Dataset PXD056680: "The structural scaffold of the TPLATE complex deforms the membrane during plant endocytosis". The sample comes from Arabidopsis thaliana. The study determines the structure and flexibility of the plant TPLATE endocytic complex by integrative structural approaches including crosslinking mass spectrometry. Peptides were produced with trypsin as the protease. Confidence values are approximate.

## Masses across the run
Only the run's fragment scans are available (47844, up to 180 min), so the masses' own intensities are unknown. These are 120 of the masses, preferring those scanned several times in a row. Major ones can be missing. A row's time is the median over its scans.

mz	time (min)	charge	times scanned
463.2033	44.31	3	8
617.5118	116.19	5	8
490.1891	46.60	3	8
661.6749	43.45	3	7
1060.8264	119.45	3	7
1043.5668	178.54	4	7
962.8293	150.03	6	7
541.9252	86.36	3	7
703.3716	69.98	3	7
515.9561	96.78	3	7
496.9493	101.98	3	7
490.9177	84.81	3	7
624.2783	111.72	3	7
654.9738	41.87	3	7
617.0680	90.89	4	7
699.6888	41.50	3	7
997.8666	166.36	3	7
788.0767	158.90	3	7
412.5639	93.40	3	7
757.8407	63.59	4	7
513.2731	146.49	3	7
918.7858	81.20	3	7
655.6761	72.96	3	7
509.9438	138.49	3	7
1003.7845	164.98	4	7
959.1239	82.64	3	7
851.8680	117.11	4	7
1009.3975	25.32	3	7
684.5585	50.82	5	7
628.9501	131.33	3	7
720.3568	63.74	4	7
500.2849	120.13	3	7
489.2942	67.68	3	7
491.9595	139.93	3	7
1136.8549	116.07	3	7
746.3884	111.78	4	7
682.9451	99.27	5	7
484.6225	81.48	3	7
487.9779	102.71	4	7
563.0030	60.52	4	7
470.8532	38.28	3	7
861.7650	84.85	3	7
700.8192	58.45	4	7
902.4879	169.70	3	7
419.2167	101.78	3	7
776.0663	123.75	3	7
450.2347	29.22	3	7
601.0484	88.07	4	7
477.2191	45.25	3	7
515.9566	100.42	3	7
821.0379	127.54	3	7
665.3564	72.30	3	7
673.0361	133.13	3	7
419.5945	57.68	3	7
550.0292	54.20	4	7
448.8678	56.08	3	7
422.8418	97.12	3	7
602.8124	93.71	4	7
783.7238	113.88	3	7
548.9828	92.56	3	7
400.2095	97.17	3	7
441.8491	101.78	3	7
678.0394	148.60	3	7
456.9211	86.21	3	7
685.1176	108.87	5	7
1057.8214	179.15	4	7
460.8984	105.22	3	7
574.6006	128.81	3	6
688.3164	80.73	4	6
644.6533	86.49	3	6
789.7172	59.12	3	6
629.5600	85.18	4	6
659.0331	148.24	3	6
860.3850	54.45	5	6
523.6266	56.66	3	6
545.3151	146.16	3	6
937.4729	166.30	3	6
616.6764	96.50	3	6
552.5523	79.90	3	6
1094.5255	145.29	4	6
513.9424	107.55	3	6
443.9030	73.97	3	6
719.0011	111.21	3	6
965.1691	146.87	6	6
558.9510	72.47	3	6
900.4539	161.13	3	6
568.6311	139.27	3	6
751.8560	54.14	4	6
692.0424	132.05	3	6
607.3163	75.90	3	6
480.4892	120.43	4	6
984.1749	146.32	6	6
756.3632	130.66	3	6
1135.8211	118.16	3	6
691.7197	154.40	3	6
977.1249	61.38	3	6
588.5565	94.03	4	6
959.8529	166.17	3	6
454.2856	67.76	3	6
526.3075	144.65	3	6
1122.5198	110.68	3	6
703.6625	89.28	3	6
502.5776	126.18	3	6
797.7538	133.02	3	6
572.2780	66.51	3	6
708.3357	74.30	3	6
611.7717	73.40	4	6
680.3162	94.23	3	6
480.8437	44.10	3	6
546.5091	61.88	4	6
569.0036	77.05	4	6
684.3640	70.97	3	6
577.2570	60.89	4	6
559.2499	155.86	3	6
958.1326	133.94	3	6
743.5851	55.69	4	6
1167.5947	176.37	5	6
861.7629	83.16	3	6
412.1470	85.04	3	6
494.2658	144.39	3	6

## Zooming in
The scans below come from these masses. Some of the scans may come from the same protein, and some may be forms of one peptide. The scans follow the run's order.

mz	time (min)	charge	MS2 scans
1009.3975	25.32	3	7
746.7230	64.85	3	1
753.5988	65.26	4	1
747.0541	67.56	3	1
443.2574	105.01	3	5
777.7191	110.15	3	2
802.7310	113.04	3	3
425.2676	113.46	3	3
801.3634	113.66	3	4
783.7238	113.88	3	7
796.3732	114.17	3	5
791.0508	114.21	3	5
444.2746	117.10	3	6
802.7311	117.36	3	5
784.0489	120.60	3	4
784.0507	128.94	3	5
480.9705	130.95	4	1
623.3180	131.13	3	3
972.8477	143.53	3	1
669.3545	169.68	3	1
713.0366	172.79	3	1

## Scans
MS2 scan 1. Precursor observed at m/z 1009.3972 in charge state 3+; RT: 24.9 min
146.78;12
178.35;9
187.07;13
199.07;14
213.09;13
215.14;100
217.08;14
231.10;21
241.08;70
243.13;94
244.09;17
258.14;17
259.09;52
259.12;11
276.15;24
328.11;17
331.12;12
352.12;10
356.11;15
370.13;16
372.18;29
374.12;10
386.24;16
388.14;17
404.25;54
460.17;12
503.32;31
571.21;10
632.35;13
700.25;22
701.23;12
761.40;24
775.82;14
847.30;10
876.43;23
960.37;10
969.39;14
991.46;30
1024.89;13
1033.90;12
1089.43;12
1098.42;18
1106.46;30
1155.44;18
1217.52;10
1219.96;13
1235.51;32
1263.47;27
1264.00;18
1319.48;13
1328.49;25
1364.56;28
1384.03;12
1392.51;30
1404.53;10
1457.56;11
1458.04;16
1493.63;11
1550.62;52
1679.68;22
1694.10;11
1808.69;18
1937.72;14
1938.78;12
Possible identities: {"IEEESENEEEEEGEEEDDDEEVKEK": 0.99}
Annotated peaks: 215.14 = a2, 243.13 = b2, 241.08 = EE-18 internal, 404.25 = y3, 1550.62 = y13, 259.09 = EE internal, 1235.51 = y10, 503.32 = y4, 991.46 = y8, 1392.51 = y23^2, 1106.46 = y9, 372.18 = b3, 1364.56 = y11, 1263.47 = y21^2, 276.15 = y2, 761.40 = y6, 876.43 = y7, 1679.68 = y14, 231.10 = EE-28 internal, 1808.69 = y15, 1155.44 = y19^2, 1098.42 = y18^2, 388.14 = EEE internal, 244.09 = EN internal, 258.14 = y2-18, 386.24 = y3-18, 370.13 = EEE-18 internal, 775.82 = y13^2, 969.39 = y16^2, 217.08 = ES internal, 199.07 = ES-18 internal, 1219.96 = y20^2, 1024.89 = y17-18^2, 187.07 = EG internal, 1319.48 = y22-17^2, 632.35 = y5, 1384.03 = y23-17^2, 331.12 = SEN internal, 460.17 = ESEN internal, 1033.90 = y17^2, 1089.43 = b9, 1493.63 = y12, 1217.52 = y10-18, 960.37 = b8

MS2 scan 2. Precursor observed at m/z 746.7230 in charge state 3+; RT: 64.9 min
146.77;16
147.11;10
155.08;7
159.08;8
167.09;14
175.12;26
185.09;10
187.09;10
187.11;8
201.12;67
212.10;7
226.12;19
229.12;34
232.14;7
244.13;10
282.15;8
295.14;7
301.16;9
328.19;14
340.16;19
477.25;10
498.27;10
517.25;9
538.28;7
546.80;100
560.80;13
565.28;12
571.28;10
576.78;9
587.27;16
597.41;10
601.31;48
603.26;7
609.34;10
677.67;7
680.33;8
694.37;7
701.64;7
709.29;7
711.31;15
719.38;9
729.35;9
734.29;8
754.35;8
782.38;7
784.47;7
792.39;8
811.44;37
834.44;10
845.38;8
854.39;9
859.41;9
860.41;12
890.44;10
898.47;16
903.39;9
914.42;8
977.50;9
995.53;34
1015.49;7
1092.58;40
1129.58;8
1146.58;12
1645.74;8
Possible identities: {"VGIPNQPQPSQPPSPIPANGSR": 0.90}
Annotated peaks: 546.80 = y11^2, 601.31 = y6, 1092.58 = y11, 811.44 = y8, 995.53 = y10, 175.12 = y1, 226.12 = QP internal, 340.16 = PNQ internal, 898.47 = y9, 1146.58 = b11, 565.28 = PNQPQ internal, 609.34 = b6, 185.09 = PS internal, 834.44 = b8, 498.27 = y10^2, 301.16 = y6^2, 282.15 = PPS internal, 1129.58 = b11-17, 212.10 = PN internal, 538.28 = y11-17^2

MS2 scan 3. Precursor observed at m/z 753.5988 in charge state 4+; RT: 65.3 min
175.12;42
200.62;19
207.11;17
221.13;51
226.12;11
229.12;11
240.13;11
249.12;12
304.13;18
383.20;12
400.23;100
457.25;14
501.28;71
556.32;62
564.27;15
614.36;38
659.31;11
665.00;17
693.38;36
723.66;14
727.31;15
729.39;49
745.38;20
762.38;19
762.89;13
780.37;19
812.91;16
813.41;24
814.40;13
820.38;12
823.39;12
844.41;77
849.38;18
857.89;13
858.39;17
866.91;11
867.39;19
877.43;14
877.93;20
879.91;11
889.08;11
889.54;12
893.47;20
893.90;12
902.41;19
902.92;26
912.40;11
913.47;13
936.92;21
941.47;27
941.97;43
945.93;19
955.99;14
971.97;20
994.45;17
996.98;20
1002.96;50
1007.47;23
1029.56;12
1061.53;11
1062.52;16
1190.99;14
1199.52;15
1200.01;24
Possible identities: {"FSSLEKPQFDHQNSSASNYDDLTPQR": 0.90}
Annotated peaks: 400.23 = y3, 844.41 = y7, 501.28 = y4, 1002.96 = b18^2, 729.39 = y6, 175.12 = y1, 614.36 = y5, 902.92 = b16^2 M+1, 1200.01 = b21^2 M+1, 1007.47 = y8, 936.92 = b17-18^2, 200.62 = y3^2, 945.93 = b17^2, 902.41 = b16^2, 304.13 = b3-18, 994.45 = b18-17^2, 207.11 = a2, 858.39 = b15-17^2, 564.27 = b5, 1199.52 = b21^2, 1190.99 = b21-17^2, 857.89 = b15-18^2, 893.90 = b16-17^2, 823.39 = b14^2, 383.20 = y3-17, 229.12 = DL internal, 226.12 = PQ internal, 866.91 = b15^2

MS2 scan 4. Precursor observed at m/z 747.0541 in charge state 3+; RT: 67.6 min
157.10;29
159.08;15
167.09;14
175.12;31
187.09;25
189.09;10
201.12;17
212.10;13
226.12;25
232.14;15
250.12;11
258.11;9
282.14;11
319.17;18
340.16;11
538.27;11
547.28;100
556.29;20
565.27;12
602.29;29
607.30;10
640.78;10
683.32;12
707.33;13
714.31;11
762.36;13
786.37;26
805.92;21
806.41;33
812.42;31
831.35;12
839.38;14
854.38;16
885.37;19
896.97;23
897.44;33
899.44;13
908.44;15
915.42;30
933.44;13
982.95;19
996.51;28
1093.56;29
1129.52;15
Compared with scan 2, this peptide measures about 0.99 Da heavier. Shared peaks include that scan's y1. Moved by the same mass, divided by the ion's charge: that scan's y6 to 602.29, y8 to 812.42, y10 to 996.51, y11 to 1093.56, y11^2 to 547.28.
Possible identities: {"VGIPNQPQPSQPPSPIPAN[+0.9840]GSR": 0.85}
Annotated peaks: 547.28 = y11^2, 175.12 = y1, 812.42 = y8, 1093.56 = y11, 157.10 = b2, 602.29 = y6, 996.51 = y10, 319.17 = y3, 565.27 = PNQPQ internal, 340.16 = PNQ internal, 282.14 = PPS internal

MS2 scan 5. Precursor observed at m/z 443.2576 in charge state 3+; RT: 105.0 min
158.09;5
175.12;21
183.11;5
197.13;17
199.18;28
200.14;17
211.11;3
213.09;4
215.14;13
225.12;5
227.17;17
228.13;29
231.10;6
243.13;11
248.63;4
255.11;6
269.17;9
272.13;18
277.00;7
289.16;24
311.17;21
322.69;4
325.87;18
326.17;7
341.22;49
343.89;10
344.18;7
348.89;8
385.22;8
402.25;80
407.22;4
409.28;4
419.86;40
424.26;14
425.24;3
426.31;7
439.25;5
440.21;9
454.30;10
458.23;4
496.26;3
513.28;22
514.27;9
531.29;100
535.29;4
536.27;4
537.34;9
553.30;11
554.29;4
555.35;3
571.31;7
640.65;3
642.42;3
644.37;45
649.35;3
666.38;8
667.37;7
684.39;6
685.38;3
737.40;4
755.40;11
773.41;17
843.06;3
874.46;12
Possible identities: {"IINLTELELNR": 0.99}
Annotated peaks: 531.29 = y4, 402.25 = y3, 341.22 = b3, 644.37 = y5, 228.13 = IN internal, 199.18 = a2, 289.16 = y2, 513.28 = y4-18, 175.12 = y1, 272.13 = y2-17, 773.41 = y6, 227.17 = b2, 197.13 = LT-18 internal, 200.14 = IN-28 internal, 215.14 = LT internal, 874.46 = y7, 755.40 = y6-18, 243.13 = EL internal, 454.30 = b4, 537.34 = b5-18, 666.38 = b6-18, 385.22 = y3-17, 344.18 = LTE internal, 326.17 = LTE-18 internal, 426.31 = a4, 684.39 = b6, 231.10 = TE internal, 158.09 = y1-17, 225.12 = EL-18 internal, 458.23 = NLTE internal, 322.69 = y5^2, 213.09 = TE-18 internal, 555.35 = b5

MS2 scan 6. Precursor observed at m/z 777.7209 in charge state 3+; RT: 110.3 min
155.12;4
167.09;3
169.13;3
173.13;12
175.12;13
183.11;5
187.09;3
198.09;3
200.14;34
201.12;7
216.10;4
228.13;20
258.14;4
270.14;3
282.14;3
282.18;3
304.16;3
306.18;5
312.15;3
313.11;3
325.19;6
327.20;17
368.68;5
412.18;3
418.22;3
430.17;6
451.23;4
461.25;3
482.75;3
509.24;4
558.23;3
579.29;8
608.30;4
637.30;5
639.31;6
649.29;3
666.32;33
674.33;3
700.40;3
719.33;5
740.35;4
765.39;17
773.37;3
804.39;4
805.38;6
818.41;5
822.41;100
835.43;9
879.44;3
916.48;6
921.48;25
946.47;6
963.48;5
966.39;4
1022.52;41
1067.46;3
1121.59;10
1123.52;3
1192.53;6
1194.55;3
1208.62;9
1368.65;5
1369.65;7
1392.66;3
Possible identities: {"NLVSQD[-18.0106]PVQC[+57.0215]SVTVGVSQFER": 0.65, "NLVS[-18.0106]QDPVQC[+57.0215]SVTVGVSQFER": 0.25}
Positional isomers that this scan does not fully resolve.
Annotated peaks for the first candidate: 822.41 = y7, 1022.52 = y9, 200.14 = a2, 666.32 = y5, 921.48 = y8, 228.13 = b2, 765.39 = y6, 327.20 = b3, 175.12 = y1, 173.13 = VT-28 internal, 1121.59 = y10, 835.43 = b8, 1208.62 = y11, 579.29 = y4, 201.12 = VT internal, 1369.65 = y12 M+1, 325.19 = PVQ internal, 639.31 = b6, 1192.53 = b11-18, 805.38 = y7-17, 946.47 = b9-17, 183.11 = VT-18 internal, 818.41 = b8-17, 1368.65 = y12, 963.48 = b9, 719.33 = b7-17, 451.23 = y3, 216.10 = SQ internal, 258.14 = TVG internal, 740.35 = y13-17^2, 412.18 = VSQD[-18.0106] internal, 1392.66 = b13-18, 649.29 = y5-17, 198.09 = SQ-18 internal, 313.11 = SQD[-18.0106] internal, 1123.52 = b10, 304.16 = y2

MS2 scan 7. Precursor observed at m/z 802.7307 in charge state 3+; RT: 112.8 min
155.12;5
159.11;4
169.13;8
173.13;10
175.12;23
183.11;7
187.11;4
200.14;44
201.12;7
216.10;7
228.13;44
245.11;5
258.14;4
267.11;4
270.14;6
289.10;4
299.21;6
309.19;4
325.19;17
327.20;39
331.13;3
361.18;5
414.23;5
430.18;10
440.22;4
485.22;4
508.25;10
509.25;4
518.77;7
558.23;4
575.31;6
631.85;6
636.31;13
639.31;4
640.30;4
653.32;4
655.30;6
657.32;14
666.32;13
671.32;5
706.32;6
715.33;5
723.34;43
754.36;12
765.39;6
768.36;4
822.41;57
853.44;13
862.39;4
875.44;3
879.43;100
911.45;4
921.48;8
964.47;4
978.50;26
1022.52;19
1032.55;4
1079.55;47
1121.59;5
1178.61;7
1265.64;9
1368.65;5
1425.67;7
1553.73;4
Possible identities: {"NLVSQDPVQC[+57.0215]SVTVGVSQFE[+57.0215]R": 0.90}
Annotated peaks: 879.43 = y7, 822.41 = y6, 1079.55 = y9, 200.14 = a2, 228.13 = b2, 723.34 = y5, 327.20 = b3, 978.50 = y8, 175.12 = y1, 325.19 = PVQ internal, 657.32 = b6, 853.44 = b8, 636.31 = y4, 754.36 = b7, 173.13 = VT-28 internal, 508.25 = y3, 1265.64 = y11, 216.10 = SQ internal, 201.12 = VT internal, 1425.67 = y12, 183.11 = VT-18 internal, 1178.61 = y10, 706.32 = y5-17, 299.21 = a3, 414.23 = b4, 361.18 = y2, 440.22 = y7^2, 258.14 = TVG internal, 159.11 = VS-28 internal, 768.36 = y13-18^2, 640.30 = b6-17, 309.19 = b3-18, 289.10 = QC[+57.0215] internal, 964.47 = b9-17, 639.31 = b6-18, 485.22 = PVQC[+57.0215] internal, 187.11 = VS internal, 1553.73 = y13, 331.13 = SQD internal, 875.44 = y15^2

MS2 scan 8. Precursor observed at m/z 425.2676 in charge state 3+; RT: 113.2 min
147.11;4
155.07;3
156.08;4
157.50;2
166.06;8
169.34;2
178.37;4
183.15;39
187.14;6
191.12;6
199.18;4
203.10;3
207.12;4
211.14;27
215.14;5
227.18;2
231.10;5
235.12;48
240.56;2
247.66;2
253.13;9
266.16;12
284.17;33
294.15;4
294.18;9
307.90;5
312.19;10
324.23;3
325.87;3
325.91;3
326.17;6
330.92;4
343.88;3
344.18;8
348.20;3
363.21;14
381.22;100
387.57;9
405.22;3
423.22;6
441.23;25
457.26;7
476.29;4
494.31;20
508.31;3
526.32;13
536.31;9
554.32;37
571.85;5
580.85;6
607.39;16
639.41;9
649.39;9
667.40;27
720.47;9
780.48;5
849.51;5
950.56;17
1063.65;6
Possible identities: {"IPLTELLLPHK": 0.99}
Annotated peaks: 381.22 = y3, 235.12 = PH internal, 183.15 = a2, 554.32 = b5, 284.17 = y2, 211.14 = b2, 667.40 = b6, 441.23 = PLTE internal, 494.31 = y4, 950.56 = y8, 607.39 = y5, 363.21 = y3-18, 526.32 = a5, 266.16 = y2-18, 312.19 = PLT internal, 536.31 = b5-18, 639.41 = a6, 294.18 = PLT-18 internal, 649.39 = b6-18, 387.57 = y10^3, 720.47 = y6, 344.18 = LTE internal, 457.26 = LTEL internal, 580.85 = y10^2, 1063.65 = y9, 191.12 = y3^2, 326.17 = LTE-18 internal, 187.14 = LT-28 internal, 571.85 = y10-18^2, 215.14 = LT internal, 231.10 = TE internal, 780.48 = b7, 147.11 = y1, 207.12 = PH-28 internal, 199.18 = LL-28 internal, 476.29 = y4-18, 203.10 = TE-28 internal, 227.18 = LL internal, 247.66 = y4^2

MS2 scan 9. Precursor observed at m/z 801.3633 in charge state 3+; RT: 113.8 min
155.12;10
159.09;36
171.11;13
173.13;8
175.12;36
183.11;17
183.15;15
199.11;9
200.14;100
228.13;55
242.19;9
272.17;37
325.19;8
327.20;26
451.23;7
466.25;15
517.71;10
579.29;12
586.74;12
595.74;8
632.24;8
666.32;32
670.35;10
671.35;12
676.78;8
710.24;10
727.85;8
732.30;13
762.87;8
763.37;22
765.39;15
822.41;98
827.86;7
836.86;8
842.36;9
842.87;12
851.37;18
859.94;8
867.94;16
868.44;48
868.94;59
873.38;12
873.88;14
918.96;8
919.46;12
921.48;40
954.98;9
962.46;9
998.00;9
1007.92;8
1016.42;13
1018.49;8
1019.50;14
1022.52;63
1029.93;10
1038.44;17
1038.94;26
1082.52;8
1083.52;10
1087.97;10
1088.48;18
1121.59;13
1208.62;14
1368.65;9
Relative to scan 7, this peptide measures about 4.10 Da lighter. The peaks in common include that scan's b2, b3 and y1.
Possible identities: {"NLVSQDPVQC[+57.0215]SVTVGVSQFER, carrying an iron(III) ion in place of three protons (+52.911 Da) at an undetermined site": 0.90}
Annotated peaks: 200.14 = a2, 822.41 = y7, 1022.52 = y9, 228.13 = b2, 921.48 = y8, 175.12 = y1, 666.32 = y5, 327.20 = b3, 1038.94 = y18^2 M+1, 1088.48 = y19^2 M+1, 1038.44 = y18^2, 765.39 = y6, 1208.62 = y11, 1121.59 = y10, 579.29 = y4, 1087.97 = y19^2, 1368.65 = y12, 325.19 = PVQ internal, 451.23 = y3

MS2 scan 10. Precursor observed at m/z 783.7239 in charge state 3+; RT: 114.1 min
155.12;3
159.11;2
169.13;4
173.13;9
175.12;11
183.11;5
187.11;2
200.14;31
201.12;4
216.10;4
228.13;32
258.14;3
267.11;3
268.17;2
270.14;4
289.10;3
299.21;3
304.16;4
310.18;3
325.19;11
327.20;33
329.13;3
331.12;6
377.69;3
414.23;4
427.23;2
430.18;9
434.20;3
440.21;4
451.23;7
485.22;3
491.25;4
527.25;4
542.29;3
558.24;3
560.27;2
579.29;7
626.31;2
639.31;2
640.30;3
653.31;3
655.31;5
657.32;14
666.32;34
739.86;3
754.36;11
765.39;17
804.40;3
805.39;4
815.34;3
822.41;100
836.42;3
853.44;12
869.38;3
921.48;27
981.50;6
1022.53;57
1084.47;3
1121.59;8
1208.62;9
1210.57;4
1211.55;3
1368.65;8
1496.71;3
Compared with scan 7, the neutral mass is about 57.02 Da lighter. Recurring here: that scan's b2, b3, b4, b6, b8 and y1. Shifted by that mass: that scan's y2 to 304.16, y3 to 451.23, y4 to 579.29, y5 to 666.32, y6 to 765.39.
Possible identities: {"NLVSQDPVQC[+57.0215]SVTVGVSQFER": 0.99}
Annotated peaks: 822.41 = y7, 1022.53 = y9, 666.32 = y5, 327.20 = b3, 228.13 = b2, 200.14 = a2, 921.48 = y8, 765.39 = y6, 657.32 = b6, 853.44 = b8, 175.12 = y1, 325.19 = PVQ internal, 173.13 = VT-28 internal, 1208.62 = y11, 1121.59 = y10, 1368.65 = y12, 579.29 = y4, 451.23 = y3, 331.12 = SQD internal, 981.50 = b9, 183.11 = VT-18 internal, 216.10 = SQ internal, 805.39 = y7-17, 440.21 = QDPV internal, 201.12 = VT internal, 414.23 = b4, 304.16 = y2, 836.42 = b8-17, 299.21 = a3, 434.20 = y3-17, 1496.71 = y13, 485.22 = PVQC[+57.0215] internal, 542.29 = b5, 289.10 = QC[+57.0215] internal, 258.14 = TVG internal, 310.18 = b3-17, 640.30 = b6-17, 804.40 = y7-18, 739.86 = y13-18^2, 187.11 = VS internal, 639.31 = b6-18, 159.11 = VS-28 internal

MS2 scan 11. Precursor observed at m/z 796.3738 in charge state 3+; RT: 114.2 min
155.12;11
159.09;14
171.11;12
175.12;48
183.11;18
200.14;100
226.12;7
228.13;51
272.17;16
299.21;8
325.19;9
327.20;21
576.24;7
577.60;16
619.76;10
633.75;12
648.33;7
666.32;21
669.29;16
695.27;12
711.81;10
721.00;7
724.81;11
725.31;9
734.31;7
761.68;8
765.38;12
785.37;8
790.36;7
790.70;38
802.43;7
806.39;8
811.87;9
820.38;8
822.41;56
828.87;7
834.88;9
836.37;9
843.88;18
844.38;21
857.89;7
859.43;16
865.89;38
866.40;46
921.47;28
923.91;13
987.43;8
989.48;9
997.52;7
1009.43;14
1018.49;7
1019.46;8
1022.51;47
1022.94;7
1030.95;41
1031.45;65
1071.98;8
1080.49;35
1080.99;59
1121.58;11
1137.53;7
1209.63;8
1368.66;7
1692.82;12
Compared with scan 7, the neutral mass is about 19.07 Da lighter. The peaks in common include scan 7's b2, b3 and y1.
Possible identities: {"NLVSQDPVQC[+57.0215]SVTVGVSQFER + a calcium ion in place of two protons (+37.947 Da) (site open)": 0.90}
Annotated peaks: 200.14 = a2, 1031.45 = y18^2 M+1, 1080.99 = y19^2 M+1, 822.41 = y7, 228.13 = b2, 175.12 = y1, 1022.51 = y9, 1030.95 = y18^2, 790.70 = precursor-17^3, 1080.49 = y19^2, 921.47 = y8, 327.20 = b3, 666.32 = y5, 695.27 = b6, 765.38 = y6, 1692.82 = y15, 1121.58 = y10, 325.19 = PVQ internal, 1019.46 = b9, 1071.98 = y19-17^2, 987.43 = y17^2, 299.21 = a3, 226.12 = y3^2, 790.36 = precursor-18^3, 1368.66 = y12

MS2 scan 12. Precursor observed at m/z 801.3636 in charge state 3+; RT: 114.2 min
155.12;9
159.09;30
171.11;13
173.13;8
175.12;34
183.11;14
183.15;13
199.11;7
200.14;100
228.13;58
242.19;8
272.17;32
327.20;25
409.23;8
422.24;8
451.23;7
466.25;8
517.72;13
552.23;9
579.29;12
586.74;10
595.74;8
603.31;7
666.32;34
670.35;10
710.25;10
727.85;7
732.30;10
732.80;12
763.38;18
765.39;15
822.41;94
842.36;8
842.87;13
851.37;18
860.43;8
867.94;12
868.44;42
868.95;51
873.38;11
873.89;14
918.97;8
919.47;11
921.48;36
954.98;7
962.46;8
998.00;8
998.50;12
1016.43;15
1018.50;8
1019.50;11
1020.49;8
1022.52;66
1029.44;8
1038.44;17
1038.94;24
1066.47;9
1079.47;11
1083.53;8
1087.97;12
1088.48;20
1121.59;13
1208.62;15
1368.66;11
The same precursor as scan 9 and at about the same time. The peaks in common include scan 9's y7, y8, y9, y10, y11, y12, y18^2 and y19^2.
Possible identities: {"NLVSQDPVQC[+57.0215]SVTVGVSQFER and an iron(III) ion in place of three protons (+52.911 Da), position not fixed by the fragments": 0.90}
Annotated peaks: 200.14 = a2, 822.41 = y7, 1022.52 = y9, 228.13 = b2, 921.48 = y8, 175.12 = y1, 666.32 = y5, 327.20 = b3, 1038.94 = y18^2 M+1, 1088.48 = y19^2 M+1, 1038.44 = y18^2, 1208.62 = y11, 765.39 = y6, 1121.59 = y10, 579.29 = y4, 1087.97 = y19^2, 1368.66 = y12, 1029.44 = y18-18^2, 451.23 = y3

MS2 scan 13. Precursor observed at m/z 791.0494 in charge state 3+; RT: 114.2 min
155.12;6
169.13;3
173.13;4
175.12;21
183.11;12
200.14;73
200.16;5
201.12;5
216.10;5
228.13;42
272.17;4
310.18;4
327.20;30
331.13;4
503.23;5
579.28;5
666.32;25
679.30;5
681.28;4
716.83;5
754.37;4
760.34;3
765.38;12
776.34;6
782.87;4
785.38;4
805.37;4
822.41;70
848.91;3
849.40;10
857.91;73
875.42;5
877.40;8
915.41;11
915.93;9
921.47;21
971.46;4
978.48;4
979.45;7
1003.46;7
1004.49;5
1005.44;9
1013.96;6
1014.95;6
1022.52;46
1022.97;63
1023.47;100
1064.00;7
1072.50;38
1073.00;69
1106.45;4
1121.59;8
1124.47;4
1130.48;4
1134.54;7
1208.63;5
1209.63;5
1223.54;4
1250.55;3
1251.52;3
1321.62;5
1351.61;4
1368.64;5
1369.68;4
Relative to scan 10, the neutral mass is about 21.98 Da heavier. The peaks in common include scan 10's y5, y6, y7, y8, y9, y10, y11 and y12. Moved by the same mass: scan 10's b6 to 679.30, b8 to 875.42.
Possible identities: {"NLVSQDPVQC[+57.0215]SVTVGVSQFER plus a sodium ion in place of a proton (+21.982 Da), site not determined": 0.90}
Annotated peaks: 1023.47 = y18^2 M+1, 200.14 = a2, 822.41 = y7, 1073.00 = y19^2 M+1, 1022.97 = y18^2, 1022.52 = y9, 228.13 = b2, 1072.50 = y19^2, 327.20 = b3, 666.32 = y5, 921.47 = y8, 175.12 = y1, 183.11 = VT-18 internal, 765.38 = y6, 915.41 = y16^2, 1121.59 = y10, 979.45 = y17^2, 1064.00 = y19-17^2, 776.34 = b7, 1013.96 = y18-18^2, 201.12 = VT internal, 679.30 = b6, 216.10 = SQ internal, 1368.64 = y12, 579.28 = y4, 1209.63 = y11 M+1, 875.42 = b8, 1208.63 = y11, 173.13 = VT-28 internal, 805.37 = y7-17, 785.38 = precursor-17^3, 1351.61 = y12-17, 1250.55 = b11

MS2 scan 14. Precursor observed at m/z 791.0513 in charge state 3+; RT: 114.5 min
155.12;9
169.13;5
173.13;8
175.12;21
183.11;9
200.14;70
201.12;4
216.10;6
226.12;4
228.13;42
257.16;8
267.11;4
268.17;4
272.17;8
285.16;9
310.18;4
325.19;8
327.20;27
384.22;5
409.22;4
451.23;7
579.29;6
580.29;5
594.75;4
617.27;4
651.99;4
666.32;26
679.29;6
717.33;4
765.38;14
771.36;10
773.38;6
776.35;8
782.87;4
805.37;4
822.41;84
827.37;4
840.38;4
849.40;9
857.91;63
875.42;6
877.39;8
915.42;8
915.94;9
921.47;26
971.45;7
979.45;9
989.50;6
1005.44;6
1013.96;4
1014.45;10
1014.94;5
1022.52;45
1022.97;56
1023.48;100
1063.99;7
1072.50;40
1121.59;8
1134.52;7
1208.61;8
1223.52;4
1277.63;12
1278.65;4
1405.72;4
Same precursor as scan 13 and at about the same time. Recurring here: that scan's y7, y8, y9, y10, y16^2, y17^2, y18^2 and y19^2.
Possible identities: {"NLVSQDPVQC[+57.0215]SVTVGVSQFER + a sodium ion in place of a proton (+21.982 Da) (site open)": 0.90}
Annotated peaks: 822.41 = y7, 200.14 = a2, 1022.97 = y18^2, 1022.52 = y9, 228.13 = b2, 1072.50 = y19^2, 327.20 = b3, 921.47 = y8, 666.32 = y5, 175.12 = y1, 765.38 = y6, 1014.45 = y18-17^2, 979.45 = y17^2, 183.11 = VT-18 internal, 915.42 = y16^2, 325.19 = PVQ internal, 776.35 = b7, 1121.59 = y10, 173.13 = VT-28 internal, 1063.99 = y19-17^2, 451.23 = y3, 875.42 = b8, 679.29 = b6, 579.29 = y4, 216.10 = SQ internal, 1013.96 = y18-18^2, 805.37 = y7-17, 310.18 = b3-17, 201.12 = VT internal, 226.12 = y3^2

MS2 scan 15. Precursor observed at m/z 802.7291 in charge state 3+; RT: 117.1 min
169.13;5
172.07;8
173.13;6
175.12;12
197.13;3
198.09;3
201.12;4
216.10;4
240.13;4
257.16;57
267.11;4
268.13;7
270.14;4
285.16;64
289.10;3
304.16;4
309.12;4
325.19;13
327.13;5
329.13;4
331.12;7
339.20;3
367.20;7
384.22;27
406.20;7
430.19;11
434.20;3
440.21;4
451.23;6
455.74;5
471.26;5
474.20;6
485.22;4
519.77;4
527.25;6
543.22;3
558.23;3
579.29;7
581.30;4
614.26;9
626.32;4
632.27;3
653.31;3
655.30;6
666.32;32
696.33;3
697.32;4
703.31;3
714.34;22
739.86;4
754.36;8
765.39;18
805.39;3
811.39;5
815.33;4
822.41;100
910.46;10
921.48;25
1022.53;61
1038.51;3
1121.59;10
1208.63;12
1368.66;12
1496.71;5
Relative to scan 10, this peptide measures about 57.02 Da heavier. The peaks in common include scan 10's y6, y7, y8, y9, y10, y11, y12 and y13. Moved by the same mass: scan 10's b2 to 285.16, b3 to 384.22, b4 to 471.26, b6 to 714.34, b8 to 910.46.
Possible identities: {"[+57.0215]-NLVSQDPVQC[+57.0215]SVTVGVSQFER": 0.85}
Annotated peaks: 822.41 = y7, 285.16 = b2, 1022.53 = y9, 257.16 = a2, 666.32 = y5, 384.22 = b3, 921.48 = y8, 714.34 = b6, 765.39 = y6, 325.19 = PVQ internal, 1208.63 = y11, 175.12 = y1, 1368.66 = y12, 910.46 = b8, 1121.59 = y10, 172.07 = b1, 579.29 = y4, 367.20 = b3-17, 268.13 = b2-17, 331.12 = SQD internal, 451.23 = y3, 173.13 = VT-28 internal, 1496.71 = y13, 811.39 = b7, 471.26 = b4, 169.13 = PV-28 internal, 440.21 = QDPV internal, 216.10 = SQ internal, 739.86 = y13-18^2, 304.16 = y2, 201.12 = VT internal, 697.32 = b6-17, 581.30 = b5-18, 485.22 = PVQC[+57.0215] internal, 805.39 = y7-17, 289.10 = QC[+57.0215] internal, 197.13 = PV internal, 434.20 = y3-17, 696.33 = b6-18, 1038.51 = b9, 198.09 = SQ-18 internal

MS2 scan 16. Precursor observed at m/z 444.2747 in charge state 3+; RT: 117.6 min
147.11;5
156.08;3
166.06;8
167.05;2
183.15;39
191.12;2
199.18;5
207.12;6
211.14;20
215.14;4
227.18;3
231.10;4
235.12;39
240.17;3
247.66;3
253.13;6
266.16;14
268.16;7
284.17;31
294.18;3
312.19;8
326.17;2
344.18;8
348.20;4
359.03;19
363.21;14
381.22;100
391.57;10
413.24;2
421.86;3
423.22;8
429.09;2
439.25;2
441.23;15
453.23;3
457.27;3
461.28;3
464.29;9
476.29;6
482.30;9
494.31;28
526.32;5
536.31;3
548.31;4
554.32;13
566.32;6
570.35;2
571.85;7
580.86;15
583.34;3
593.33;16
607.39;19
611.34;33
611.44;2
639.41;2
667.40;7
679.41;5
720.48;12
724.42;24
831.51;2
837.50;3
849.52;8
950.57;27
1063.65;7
Relative to scan 8, this peptide measures about 57.02 Da heavier. Recurring here: that scan's y3^2, y4, y4^2, y5, y6, y8, y9 and y10^2. Shifted by that mass: scan 8's b2 to 268.16, b5 to 611.34, b6 to 724.42, b7 to 837.50.
Possible identities: {"[+57.0215]-IPLTELLLPHK": 0.90}
Annotated peaks: 381.22 = y3, 235.12 = PH internal, 183.15 = PL-28 internal, 611.34 = b5, 284.17 = y2, 494.31 = y4, 950.57 = y8, 724.42 = b6, 211.14 = PL internal, 607.39 = y5, 593.33 = b5-18, 580.86 = y10^2, 441.23 = PLTE internal, 363.21 = y3-18, 266.16 = y2-18, 554.32 = PLTEL internal, 720.48 = y6, 482.30 = b4, 464.29 = b4-18, 344.18 = LTE internal, 312.19 = PLT internal, 849.52 = y7, 1063.65 = y9, 268.16 = b2, 667.40 = PLTELL internal, 571.85 = y10-18^2, 207.12 = PH-28 internal, 476.29 = y4-18, 199.18 = LL-28 internal, 147.11 = y1, 231.10 = TE internal, 348.20 = LPH internal, 215.14 = LT internal, 457.27 = LTEL internal, 294.18 = PLT-18 internal, 837.50 = b7, 227.18 = LL internal, 583.34 = a5, 240.17 = a2, 461.28 = LLPH internal, 247.66 = y4^2, 831.51 = y7-18, 326.17 = LTE-18 internal, 191.12 = y3^2

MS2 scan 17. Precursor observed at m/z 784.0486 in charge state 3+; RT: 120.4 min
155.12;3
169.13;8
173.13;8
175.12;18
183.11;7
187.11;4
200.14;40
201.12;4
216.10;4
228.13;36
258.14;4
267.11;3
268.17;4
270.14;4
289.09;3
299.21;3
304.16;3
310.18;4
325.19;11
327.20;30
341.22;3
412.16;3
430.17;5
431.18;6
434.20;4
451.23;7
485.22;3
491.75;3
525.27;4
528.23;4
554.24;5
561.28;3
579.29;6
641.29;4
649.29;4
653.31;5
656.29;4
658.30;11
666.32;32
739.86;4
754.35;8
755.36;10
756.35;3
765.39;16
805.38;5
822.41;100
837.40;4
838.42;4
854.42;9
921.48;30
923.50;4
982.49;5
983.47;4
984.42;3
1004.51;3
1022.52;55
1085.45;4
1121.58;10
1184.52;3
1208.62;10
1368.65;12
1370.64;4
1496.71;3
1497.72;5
Compared with scan 10, this peptide measures about 0.97 Da heavier. Shared peaks include scan 10's y6, y7, y8, y9, y10, y11, y12 and y13. Moved by the same mass: that scan's b6 to 658.30, b8 to 854.42, b9 to 982.49.
Possible identities: {"NLVSQ[+0.9840]DPVQC[+57.0215]SVTVGVSQFER": 0.95}
Annotated peaks: 822.41 = y7, 1022.52 = y9, 200.14 = a2, 228.13 = b2, 666.32 = y5, 921.48 = y8, 327.20 = b3, 175.12 = y1, 765.39 = y6, 1368.65 = y12, 325.19 = PVQ internal, 658.30 = b6, 1208.62 = y11, 755.36 = b7, 1121.58 = y10, 854.42 = b8, 173.13 = VT-28 internal, 183.11 = VT-18 internal, 451.23 = y3, 431.18 = VSQ[+0.9840]D internal, 579.29 = y4, 982.49 = b9, 805.38 = y7-17, 1497.72 = y13 M+1, 201.12 = VT internal, 258.14 = TVG internal, 649.29 = y5-17, 525.27 = b5-18, 837.40 = b8-17, 310.18 = b3-17, 187.11 = VS internal, 216.10 = SQ internal, 434.20 = y3-17, 1004.51 = y9-18, 299.21 = a3, 1496.71 = y13, 561.28 = y4-18, 304.16 = y2, 289.09 = QC[+57.0215] internal

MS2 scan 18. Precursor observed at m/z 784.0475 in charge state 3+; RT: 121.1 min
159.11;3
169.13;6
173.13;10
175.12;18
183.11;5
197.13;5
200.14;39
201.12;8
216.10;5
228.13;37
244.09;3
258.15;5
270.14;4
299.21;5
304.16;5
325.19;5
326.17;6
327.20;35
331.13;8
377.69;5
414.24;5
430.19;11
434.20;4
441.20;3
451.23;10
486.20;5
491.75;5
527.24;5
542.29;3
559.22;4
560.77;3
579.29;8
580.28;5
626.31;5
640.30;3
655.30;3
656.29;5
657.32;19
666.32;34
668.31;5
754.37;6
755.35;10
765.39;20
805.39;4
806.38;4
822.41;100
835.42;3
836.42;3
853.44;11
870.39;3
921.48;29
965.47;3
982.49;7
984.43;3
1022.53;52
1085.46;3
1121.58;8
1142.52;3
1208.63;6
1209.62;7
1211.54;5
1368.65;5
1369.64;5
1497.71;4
Same precursor as scan 17. A modification may sit on another residue here, which would move the fragments between the two sites. Recurring here: scan 17's y5, y6, y7, y8, y9, y10, y11 and y12.
Possible identities: {"NLVSQDPVQ[+0.9840]C[+57.0215]SVTVGVSQFER": 0.99}
Annotated peaks: 822.41 = y7, 1022.53 = y9, 200.14 = a2, 228.13 = b2, 327.20 = b3, 666.32 = y5, 921.48 = y8, 765.39 = y6, 657.32 = b6, 175.12 = y1, 853.44 = b8, 173.13 = VT-28 internal, 451.23 = y3, 579.29 = y4, 1121.58 = y10, 201.12 = VT internal, 331.13 = SQD internal, 1209.62 = y11 M+1, 982.49 = b9, 169.13 = PV-28 internal, 326.17 = PVQ[+0.9840] internal, 754.37 = b7, 1208.63 = y11, 486.20 = PVQ[+0.9840]C[+57.0215] internal, 414.24 = b4, 1211.54 = b11-18, 216.10 = SQ internal, 1369.64 = y12 M+1, 1368.65 = y12, 299.21 = a3, 258.15 = TVG internal, 304.16 = y2, 197.13 = PV internal, 183.11 = VT-18 internal, 1497.71 = y13, 805.39 = y7-17, 434.20 = y3-17, 836.42 = b8-17, 965.47 = b9-17, 244.09 = QD internal, 1142.52 = b10, 441.20 = DPVQ[+0.9840] internal, 542.29 = b5, 835.42 = b8-18, 640.30 = b6-17

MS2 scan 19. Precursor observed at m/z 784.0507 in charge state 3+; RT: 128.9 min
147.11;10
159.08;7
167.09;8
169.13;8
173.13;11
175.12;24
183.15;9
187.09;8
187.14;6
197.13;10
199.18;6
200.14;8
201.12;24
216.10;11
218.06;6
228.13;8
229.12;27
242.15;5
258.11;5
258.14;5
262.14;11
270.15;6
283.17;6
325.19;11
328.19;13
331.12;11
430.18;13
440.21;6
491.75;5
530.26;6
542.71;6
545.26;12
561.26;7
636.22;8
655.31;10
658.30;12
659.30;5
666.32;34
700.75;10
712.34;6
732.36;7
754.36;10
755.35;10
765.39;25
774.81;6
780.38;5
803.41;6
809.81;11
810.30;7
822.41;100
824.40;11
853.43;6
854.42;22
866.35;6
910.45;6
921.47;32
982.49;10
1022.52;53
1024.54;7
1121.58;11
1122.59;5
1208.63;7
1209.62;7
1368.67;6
The same precursor as scan 17, but 9 min later. A modification may sit on another residue here, which would move the fragments between the two sites. Recurring here: that scan's y1, y5, y6, y7, y8, y9, y11 and y12.
Possible identities: {"N[+0.9840]LVSQDPVQC[+57.0215]SVTVGVSQFER": 0.95}
Annotated peaks: 822.41 = y7, 1022.52 = y9, 666.32 = y5, 921.47 = y8, 229.12 = b2, 765.39 = y6, 175.12 = y1, 201.12 = a2, 854.42 = b8, 328.19 = b3, 658.30 = b6, 331.12 = SQD internal, 325.19 = PVQ internal, 216.10 = SQ internal, 197.13 = PV internal, 982.49 = b9, 755.35 = b7, 200.14 = VQ-28 internal, 169.13 = PV-28 internal, 228.13 = VQ internal, 1208.63 = y11, 1368.67 = y12, 440.21 = QDPV internal, 258.14 = TVG internal

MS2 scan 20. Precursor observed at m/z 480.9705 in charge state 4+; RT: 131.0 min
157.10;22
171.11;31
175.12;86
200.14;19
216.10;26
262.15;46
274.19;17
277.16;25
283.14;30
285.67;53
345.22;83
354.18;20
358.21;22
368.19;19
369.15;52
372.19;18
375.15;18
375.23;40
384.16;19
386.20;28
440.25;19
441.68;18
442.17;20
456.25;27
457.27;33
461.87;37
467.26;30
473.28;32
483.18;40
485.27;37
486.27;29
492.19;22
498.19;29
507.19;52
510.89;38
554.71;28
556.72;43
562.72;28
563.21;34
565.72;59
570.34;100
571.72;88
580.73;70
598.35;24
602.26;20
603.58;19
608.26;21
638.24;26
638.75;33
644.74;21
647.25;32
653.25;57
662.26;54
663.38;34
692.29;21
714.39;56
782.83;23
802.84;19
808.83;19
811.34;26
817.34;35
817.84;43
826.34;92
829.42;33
Possible identities: {"VGLSGALYFMDGSPQAVR, carrying an iron(III) ion in place of three protons (+52.911 Da) at an undetermined site": 0.90}
Annotated peaks: 570.34 = y5, 826.34 = y15^2, 571.72 = y10-18^2, 175.12 = y1, 345.22 = y3, 580.73 = y10^2, 653.25 = y11-18^2, 714.39 = y7, 662.26 = y11^2, 285.67 = y5^2, 507.19 = y9^2, 817.84 = y15-17^2, 485.27 = b6, 817.34 = y15-18^2, 457.27 = a6, 473.28 = y4, 171.11 = GL internal, 467.26 = b6-18, 498.19 = y9-18^2, 456.25 = y4-17, 216.10 = SGA internal, 277.16 = y5-17^2, 598.35 = b7, 782.83 = y14^2, 157.10 = b2, 441.68 = y8^2, 274.19 = y2

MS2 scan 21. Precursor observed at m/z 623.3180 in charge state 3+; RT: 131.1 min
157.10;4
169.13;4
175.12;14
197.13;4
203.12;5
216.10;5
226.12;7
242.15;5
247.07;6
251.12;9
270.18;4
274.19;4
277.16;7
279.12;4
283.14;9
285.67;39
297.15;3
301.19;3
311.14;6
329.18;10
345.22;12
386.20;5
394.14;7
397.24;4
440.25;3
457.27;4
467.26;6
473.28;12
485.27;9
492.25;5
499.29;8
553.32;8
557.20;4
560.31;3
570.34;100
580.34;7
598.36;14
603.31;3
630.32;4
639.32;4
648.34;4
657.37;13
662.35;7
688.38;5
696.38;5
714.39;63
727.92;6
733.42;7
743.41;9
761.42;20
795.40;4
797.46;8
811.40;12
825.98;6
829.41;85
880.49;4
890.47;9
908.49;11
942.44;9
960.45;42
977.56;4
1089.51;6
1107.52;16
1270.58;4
Relative to scan 20, this peptide measures about 52.92 Da lighter. The peaks in common include that scan's b7, y1, y2, y3, y4, y5, y5^2 and y7.
Possible identities: {"VGLSGALYFMDGSPQAVR": 0.99}
Annotated peaks: 570.34 = y5, 829.41 = y8, 714.39 = y7, 960.45 = y9, 285.67 = y5^2, 761.42 = b8, 1107.52 = y10, 175.12 = y1, 598.36 = b7, 657.37 = y6, 345.22 = y3, 473.28 = y4, 811.40 = y8-18, 908.49 = b9, 329.18 = y6^2, 942.44 = y9-18, 485.27 = b6, 283.14 = YF-28 internal, 743.41 = b8-18, 890.47 = b9-18, 251.12 = FM-28 internal, 580.34 = b7-18, 277.16 = y5-17^2, 226.12 = PQ internal, 394.14 = FMD internal, 733.42 = a8, 1089.51 = y10-18, 467.26 = b6-18, 247.07 = MD internal, 311.14 = YF internal, 216.10 = SGA internal, 696.38 = y7-18, 242.15 = GAL internal, 1270.58 = y11, 457.27 = a6, 274.19 = y2, 557.20 = YFMD internal, 279.12 = FM internal, 880.49 = a9, 157.10 = b2, 270.18 = b3, 297.15 = PQA internal

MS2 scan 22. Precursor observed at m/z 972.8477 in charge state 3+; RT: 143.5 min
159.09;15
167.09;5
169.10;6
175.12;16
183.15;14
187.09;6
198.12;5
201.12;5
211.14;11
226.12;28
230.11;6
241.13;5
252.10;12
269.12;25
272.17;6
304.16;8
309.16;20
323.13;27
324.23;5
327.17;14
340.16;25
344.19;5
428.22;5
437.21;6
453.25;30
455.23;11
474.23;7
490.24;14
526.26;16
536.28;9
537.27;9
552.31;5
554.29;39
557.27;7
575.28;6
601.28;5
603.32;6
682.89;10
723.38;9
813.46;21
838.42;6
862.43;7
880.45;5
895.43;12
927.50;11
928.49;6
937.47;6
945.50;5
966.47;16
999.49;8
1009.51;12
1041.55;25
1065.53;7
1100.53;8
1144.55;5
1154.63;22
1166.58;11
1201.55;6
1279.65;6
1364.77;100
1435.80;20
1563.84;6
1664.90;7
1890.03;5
Possible identities: {"[+57.0215]-NPAITPQTFPQTQAPIINNPLLWER": 0.65}
Annotated peaks: 1364.77 = y11, 554.29 = b5, 453.25 = b4, 226.12 = PQ internal, 323.13 = b3-17, 269.12 = b2, 1041.55 = y8, 340.16 = b3, 1154.63 = y9, 813.46 = y6, 1435.80 = y12, 309.16 = TPQ-18 internal, 175.12 = y1, 526.26 = PQTQA internal, 159.09 = Imm-W, 327.17 = TPQ internal, 490.24 = y3, 183.15 = PI-28 internal, 252.10 = b2-17, 1009.51 = b9-18, 927.50 = y7, 211.14 = PI internal, 455.23 = PQTQ internal, 682.89 = y11^2, 537.27 = b5-17, 536.28 = b5-18, 304.16 = y2, 862.43 = b8-18, 474.23 = PQTF internal, 1664.90 = y14, 230.11 = QT internal, 1563.84 = y13, 603.32 = y4, 169.10 = PA internal, 198.12 = PQ-28 internal, 880.45 = b8, 241.13 = a2, 552.31 = PIINN internal, 324.23 = PII internal, 1890.03 = y16

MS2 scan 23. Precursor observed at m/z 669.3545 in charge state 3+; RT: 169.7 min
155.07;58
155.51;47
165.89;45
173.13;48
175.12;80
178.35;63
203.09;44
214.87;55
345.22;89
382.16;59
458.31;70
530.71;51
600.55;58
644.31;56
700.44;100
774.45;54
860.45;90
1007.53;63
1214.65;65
Possible identities: {"MAAQEILELFC[+57.0215]ELIAVR": 0.99}
Annotated peaks: 700.44 = y6, 860.45 = y7, 345.22 = y3, 175.12 = y1, 458.31 = y4, 1007.53 = y8, 644.31 = b6, 203.09 = b2

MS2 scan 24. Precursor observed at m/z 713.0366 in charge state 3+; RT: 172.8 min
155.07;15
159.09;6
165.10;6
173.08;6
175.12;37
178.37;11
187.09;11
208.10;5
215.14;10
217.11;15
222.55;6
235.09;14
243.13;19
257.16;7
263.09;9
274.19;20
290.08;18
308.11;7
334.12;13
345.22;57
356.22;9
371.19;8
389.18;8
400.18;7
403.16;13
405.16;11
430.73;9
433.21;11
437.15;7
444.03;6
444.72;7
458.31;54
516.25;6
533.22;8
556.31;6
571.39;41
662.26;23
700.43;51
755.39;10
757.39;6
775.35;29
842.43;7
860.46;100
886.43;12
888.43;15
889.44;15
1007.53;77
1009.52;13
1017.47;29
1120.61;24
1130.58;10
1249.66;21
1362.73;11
Compared with scan 23, this peptide measures about 131.05 Da heavier. The peaks in common include that scan's y1, y3, y4, y6, y7 and y8. Shifted by that mass: scan 23's b2 to 334.12 (b3 here), b6 to 775.35 (b7 here).
Possible identities: {"MMAAQEILELFC[+57.0215]ELIAVR": 0.99}
Annotated peaks: 860.46 = y7, 1007.53 = y8, 345.22 = y3, 458.31 = y4, 700.43 = y6, 571.39 = y5, 175.12 = y1, 1017.47 = b9, 775.35 = b7, 1120.61 = y9, 662.26 = b6, 1249.66 = y10, 274.19 = y2, 243.13 = EI internal, 290.08 = C[+57.0215]E internal, 889.44 = b8 M+1, 888.43 = b8, 235.09 = a2, 334.12 = b3, 403.16 = C[+57.0215]EL internal, 405.16 = b4, 1362.73 = y11, 215.14 = EI-28 internal, 430.73 = y7^2, 263.09 = b2, 356.22 = EIL internal, 533.22 = b5, 257.16 = y2-17, 308.11 = FC[+57.0215] internal, 516.25 = C[+57.0215]ELI internal

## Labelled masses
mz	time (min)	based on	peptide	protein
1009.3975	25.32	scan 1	IEEESENEEEEEGEEEDDDEEVKEK	TPLATE
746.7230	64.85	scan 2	VGIPNQPQPSQPPSPIPANGSR	Similarity to transcription regulator (Q9FK48)
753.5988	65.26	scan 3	FSSLEKPQFDHQNSSASNYDDLTPQR	Regulator of Vps4 activity in the MVB pathway protein (A0A654EF48)
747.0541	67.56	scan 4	VGIPNQPQPSQPPSPIPAN[+0.9840]GSR	Similarity to transcription regulator (Q9FK48)
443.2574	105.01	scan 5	IINLTELELNR	TPLATE
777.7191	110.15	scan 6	NLVSQD[-18.0106]PVQC[+57.0215]SVTVGVSQFER (site uncertain)	TPLATE
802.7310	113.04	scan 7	NLVSQDPVQC[+57.0215]SVTVGVSQFE[+57.0215]R	TPLATE
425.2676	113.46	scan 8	IPLTELLLPHK	TPLATE
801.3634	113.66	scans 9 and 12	NLVSQDPVQC[+57.0215]SVTVGVSQFER with an iron(III) ion in place of three protons (+52.911 Da) (unlocalised)	TPLATE
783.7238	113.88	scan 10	NLVSQDPVQC[+57.0215]SVTVGVSQFER	TPLATE
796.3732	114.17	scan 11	NLVSQDPVQC[+57.0215]SVTVGVSQFER and a calcium ion in place of two protons (+37.947 Da), position not fixed by the fragments	TPLATE
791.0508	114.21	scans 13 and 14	NLVSQDPVQC[+57.0215]SVTVGVSQFER with a sodium ion in place of a proton (+21.982 Da); the site is not settled	TPLATE
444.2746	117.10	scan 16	[+57.0215]-IPLTELLLPHK	TPLATE
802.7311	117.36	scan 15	[+57.0215]-NLVSQDPVQC[+57.0215]SVTVGVSQFER	TPLATE
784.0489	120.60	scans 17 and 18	NLVSQDPVQ[+0.9840]C[+57.0215]SVTVGVSQFER	TPLATE
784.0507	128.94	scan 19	N[+0.9840]LVSQDPVQC[+57.0215]SVTVGVSQFER	TPLATE
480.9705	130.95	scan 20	VGLSGALYFMDGSPQAVR, carrying an iron(III) ion in place of three protons (+52.911 Da) at an undetermined site	TPLATE
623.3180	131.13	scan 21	VGLSGALYFMDGSPQAVR	TPLATE
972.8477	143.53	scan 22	[+57.0215]-NPAITPQTFPQTQAPIINNPLLWER (uncertain)	Similarity to transcription regulator (Q9FK48), if the peptide is right
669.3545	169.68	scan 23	MAAQEILELFC[+57.0215]ELIAVR	Regulator of Vps4 activity in the MVB pathway protein (A0A654EF48)
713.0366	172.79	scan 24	MMAAQEILELFC[+57.0215]ELIAVR	Regulator of Vps4 activity in the MVB pathway protein (A0A654EF48)

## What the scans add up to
- Scans 1, 5, 6, 7, 8, 9, 10, 11, 12, 13, 14, 15, 16, 17, 18, 19, 20 and 21: 5 peptides of Protein TPLATE (TPLATE, F4J8D3). These scans cover residues 800-810, 815-832, 836-856, 910-920 and 1096-1120 of its 1176 residues.
- Scans 3, 23 and 24: 3 peptides of Regulator of Vps4 activity in the MVB pathway protein (AN1_LOCUS3453, A0A654EF48). These scans cover residues 71-88 and 508-533 of its 619 residues.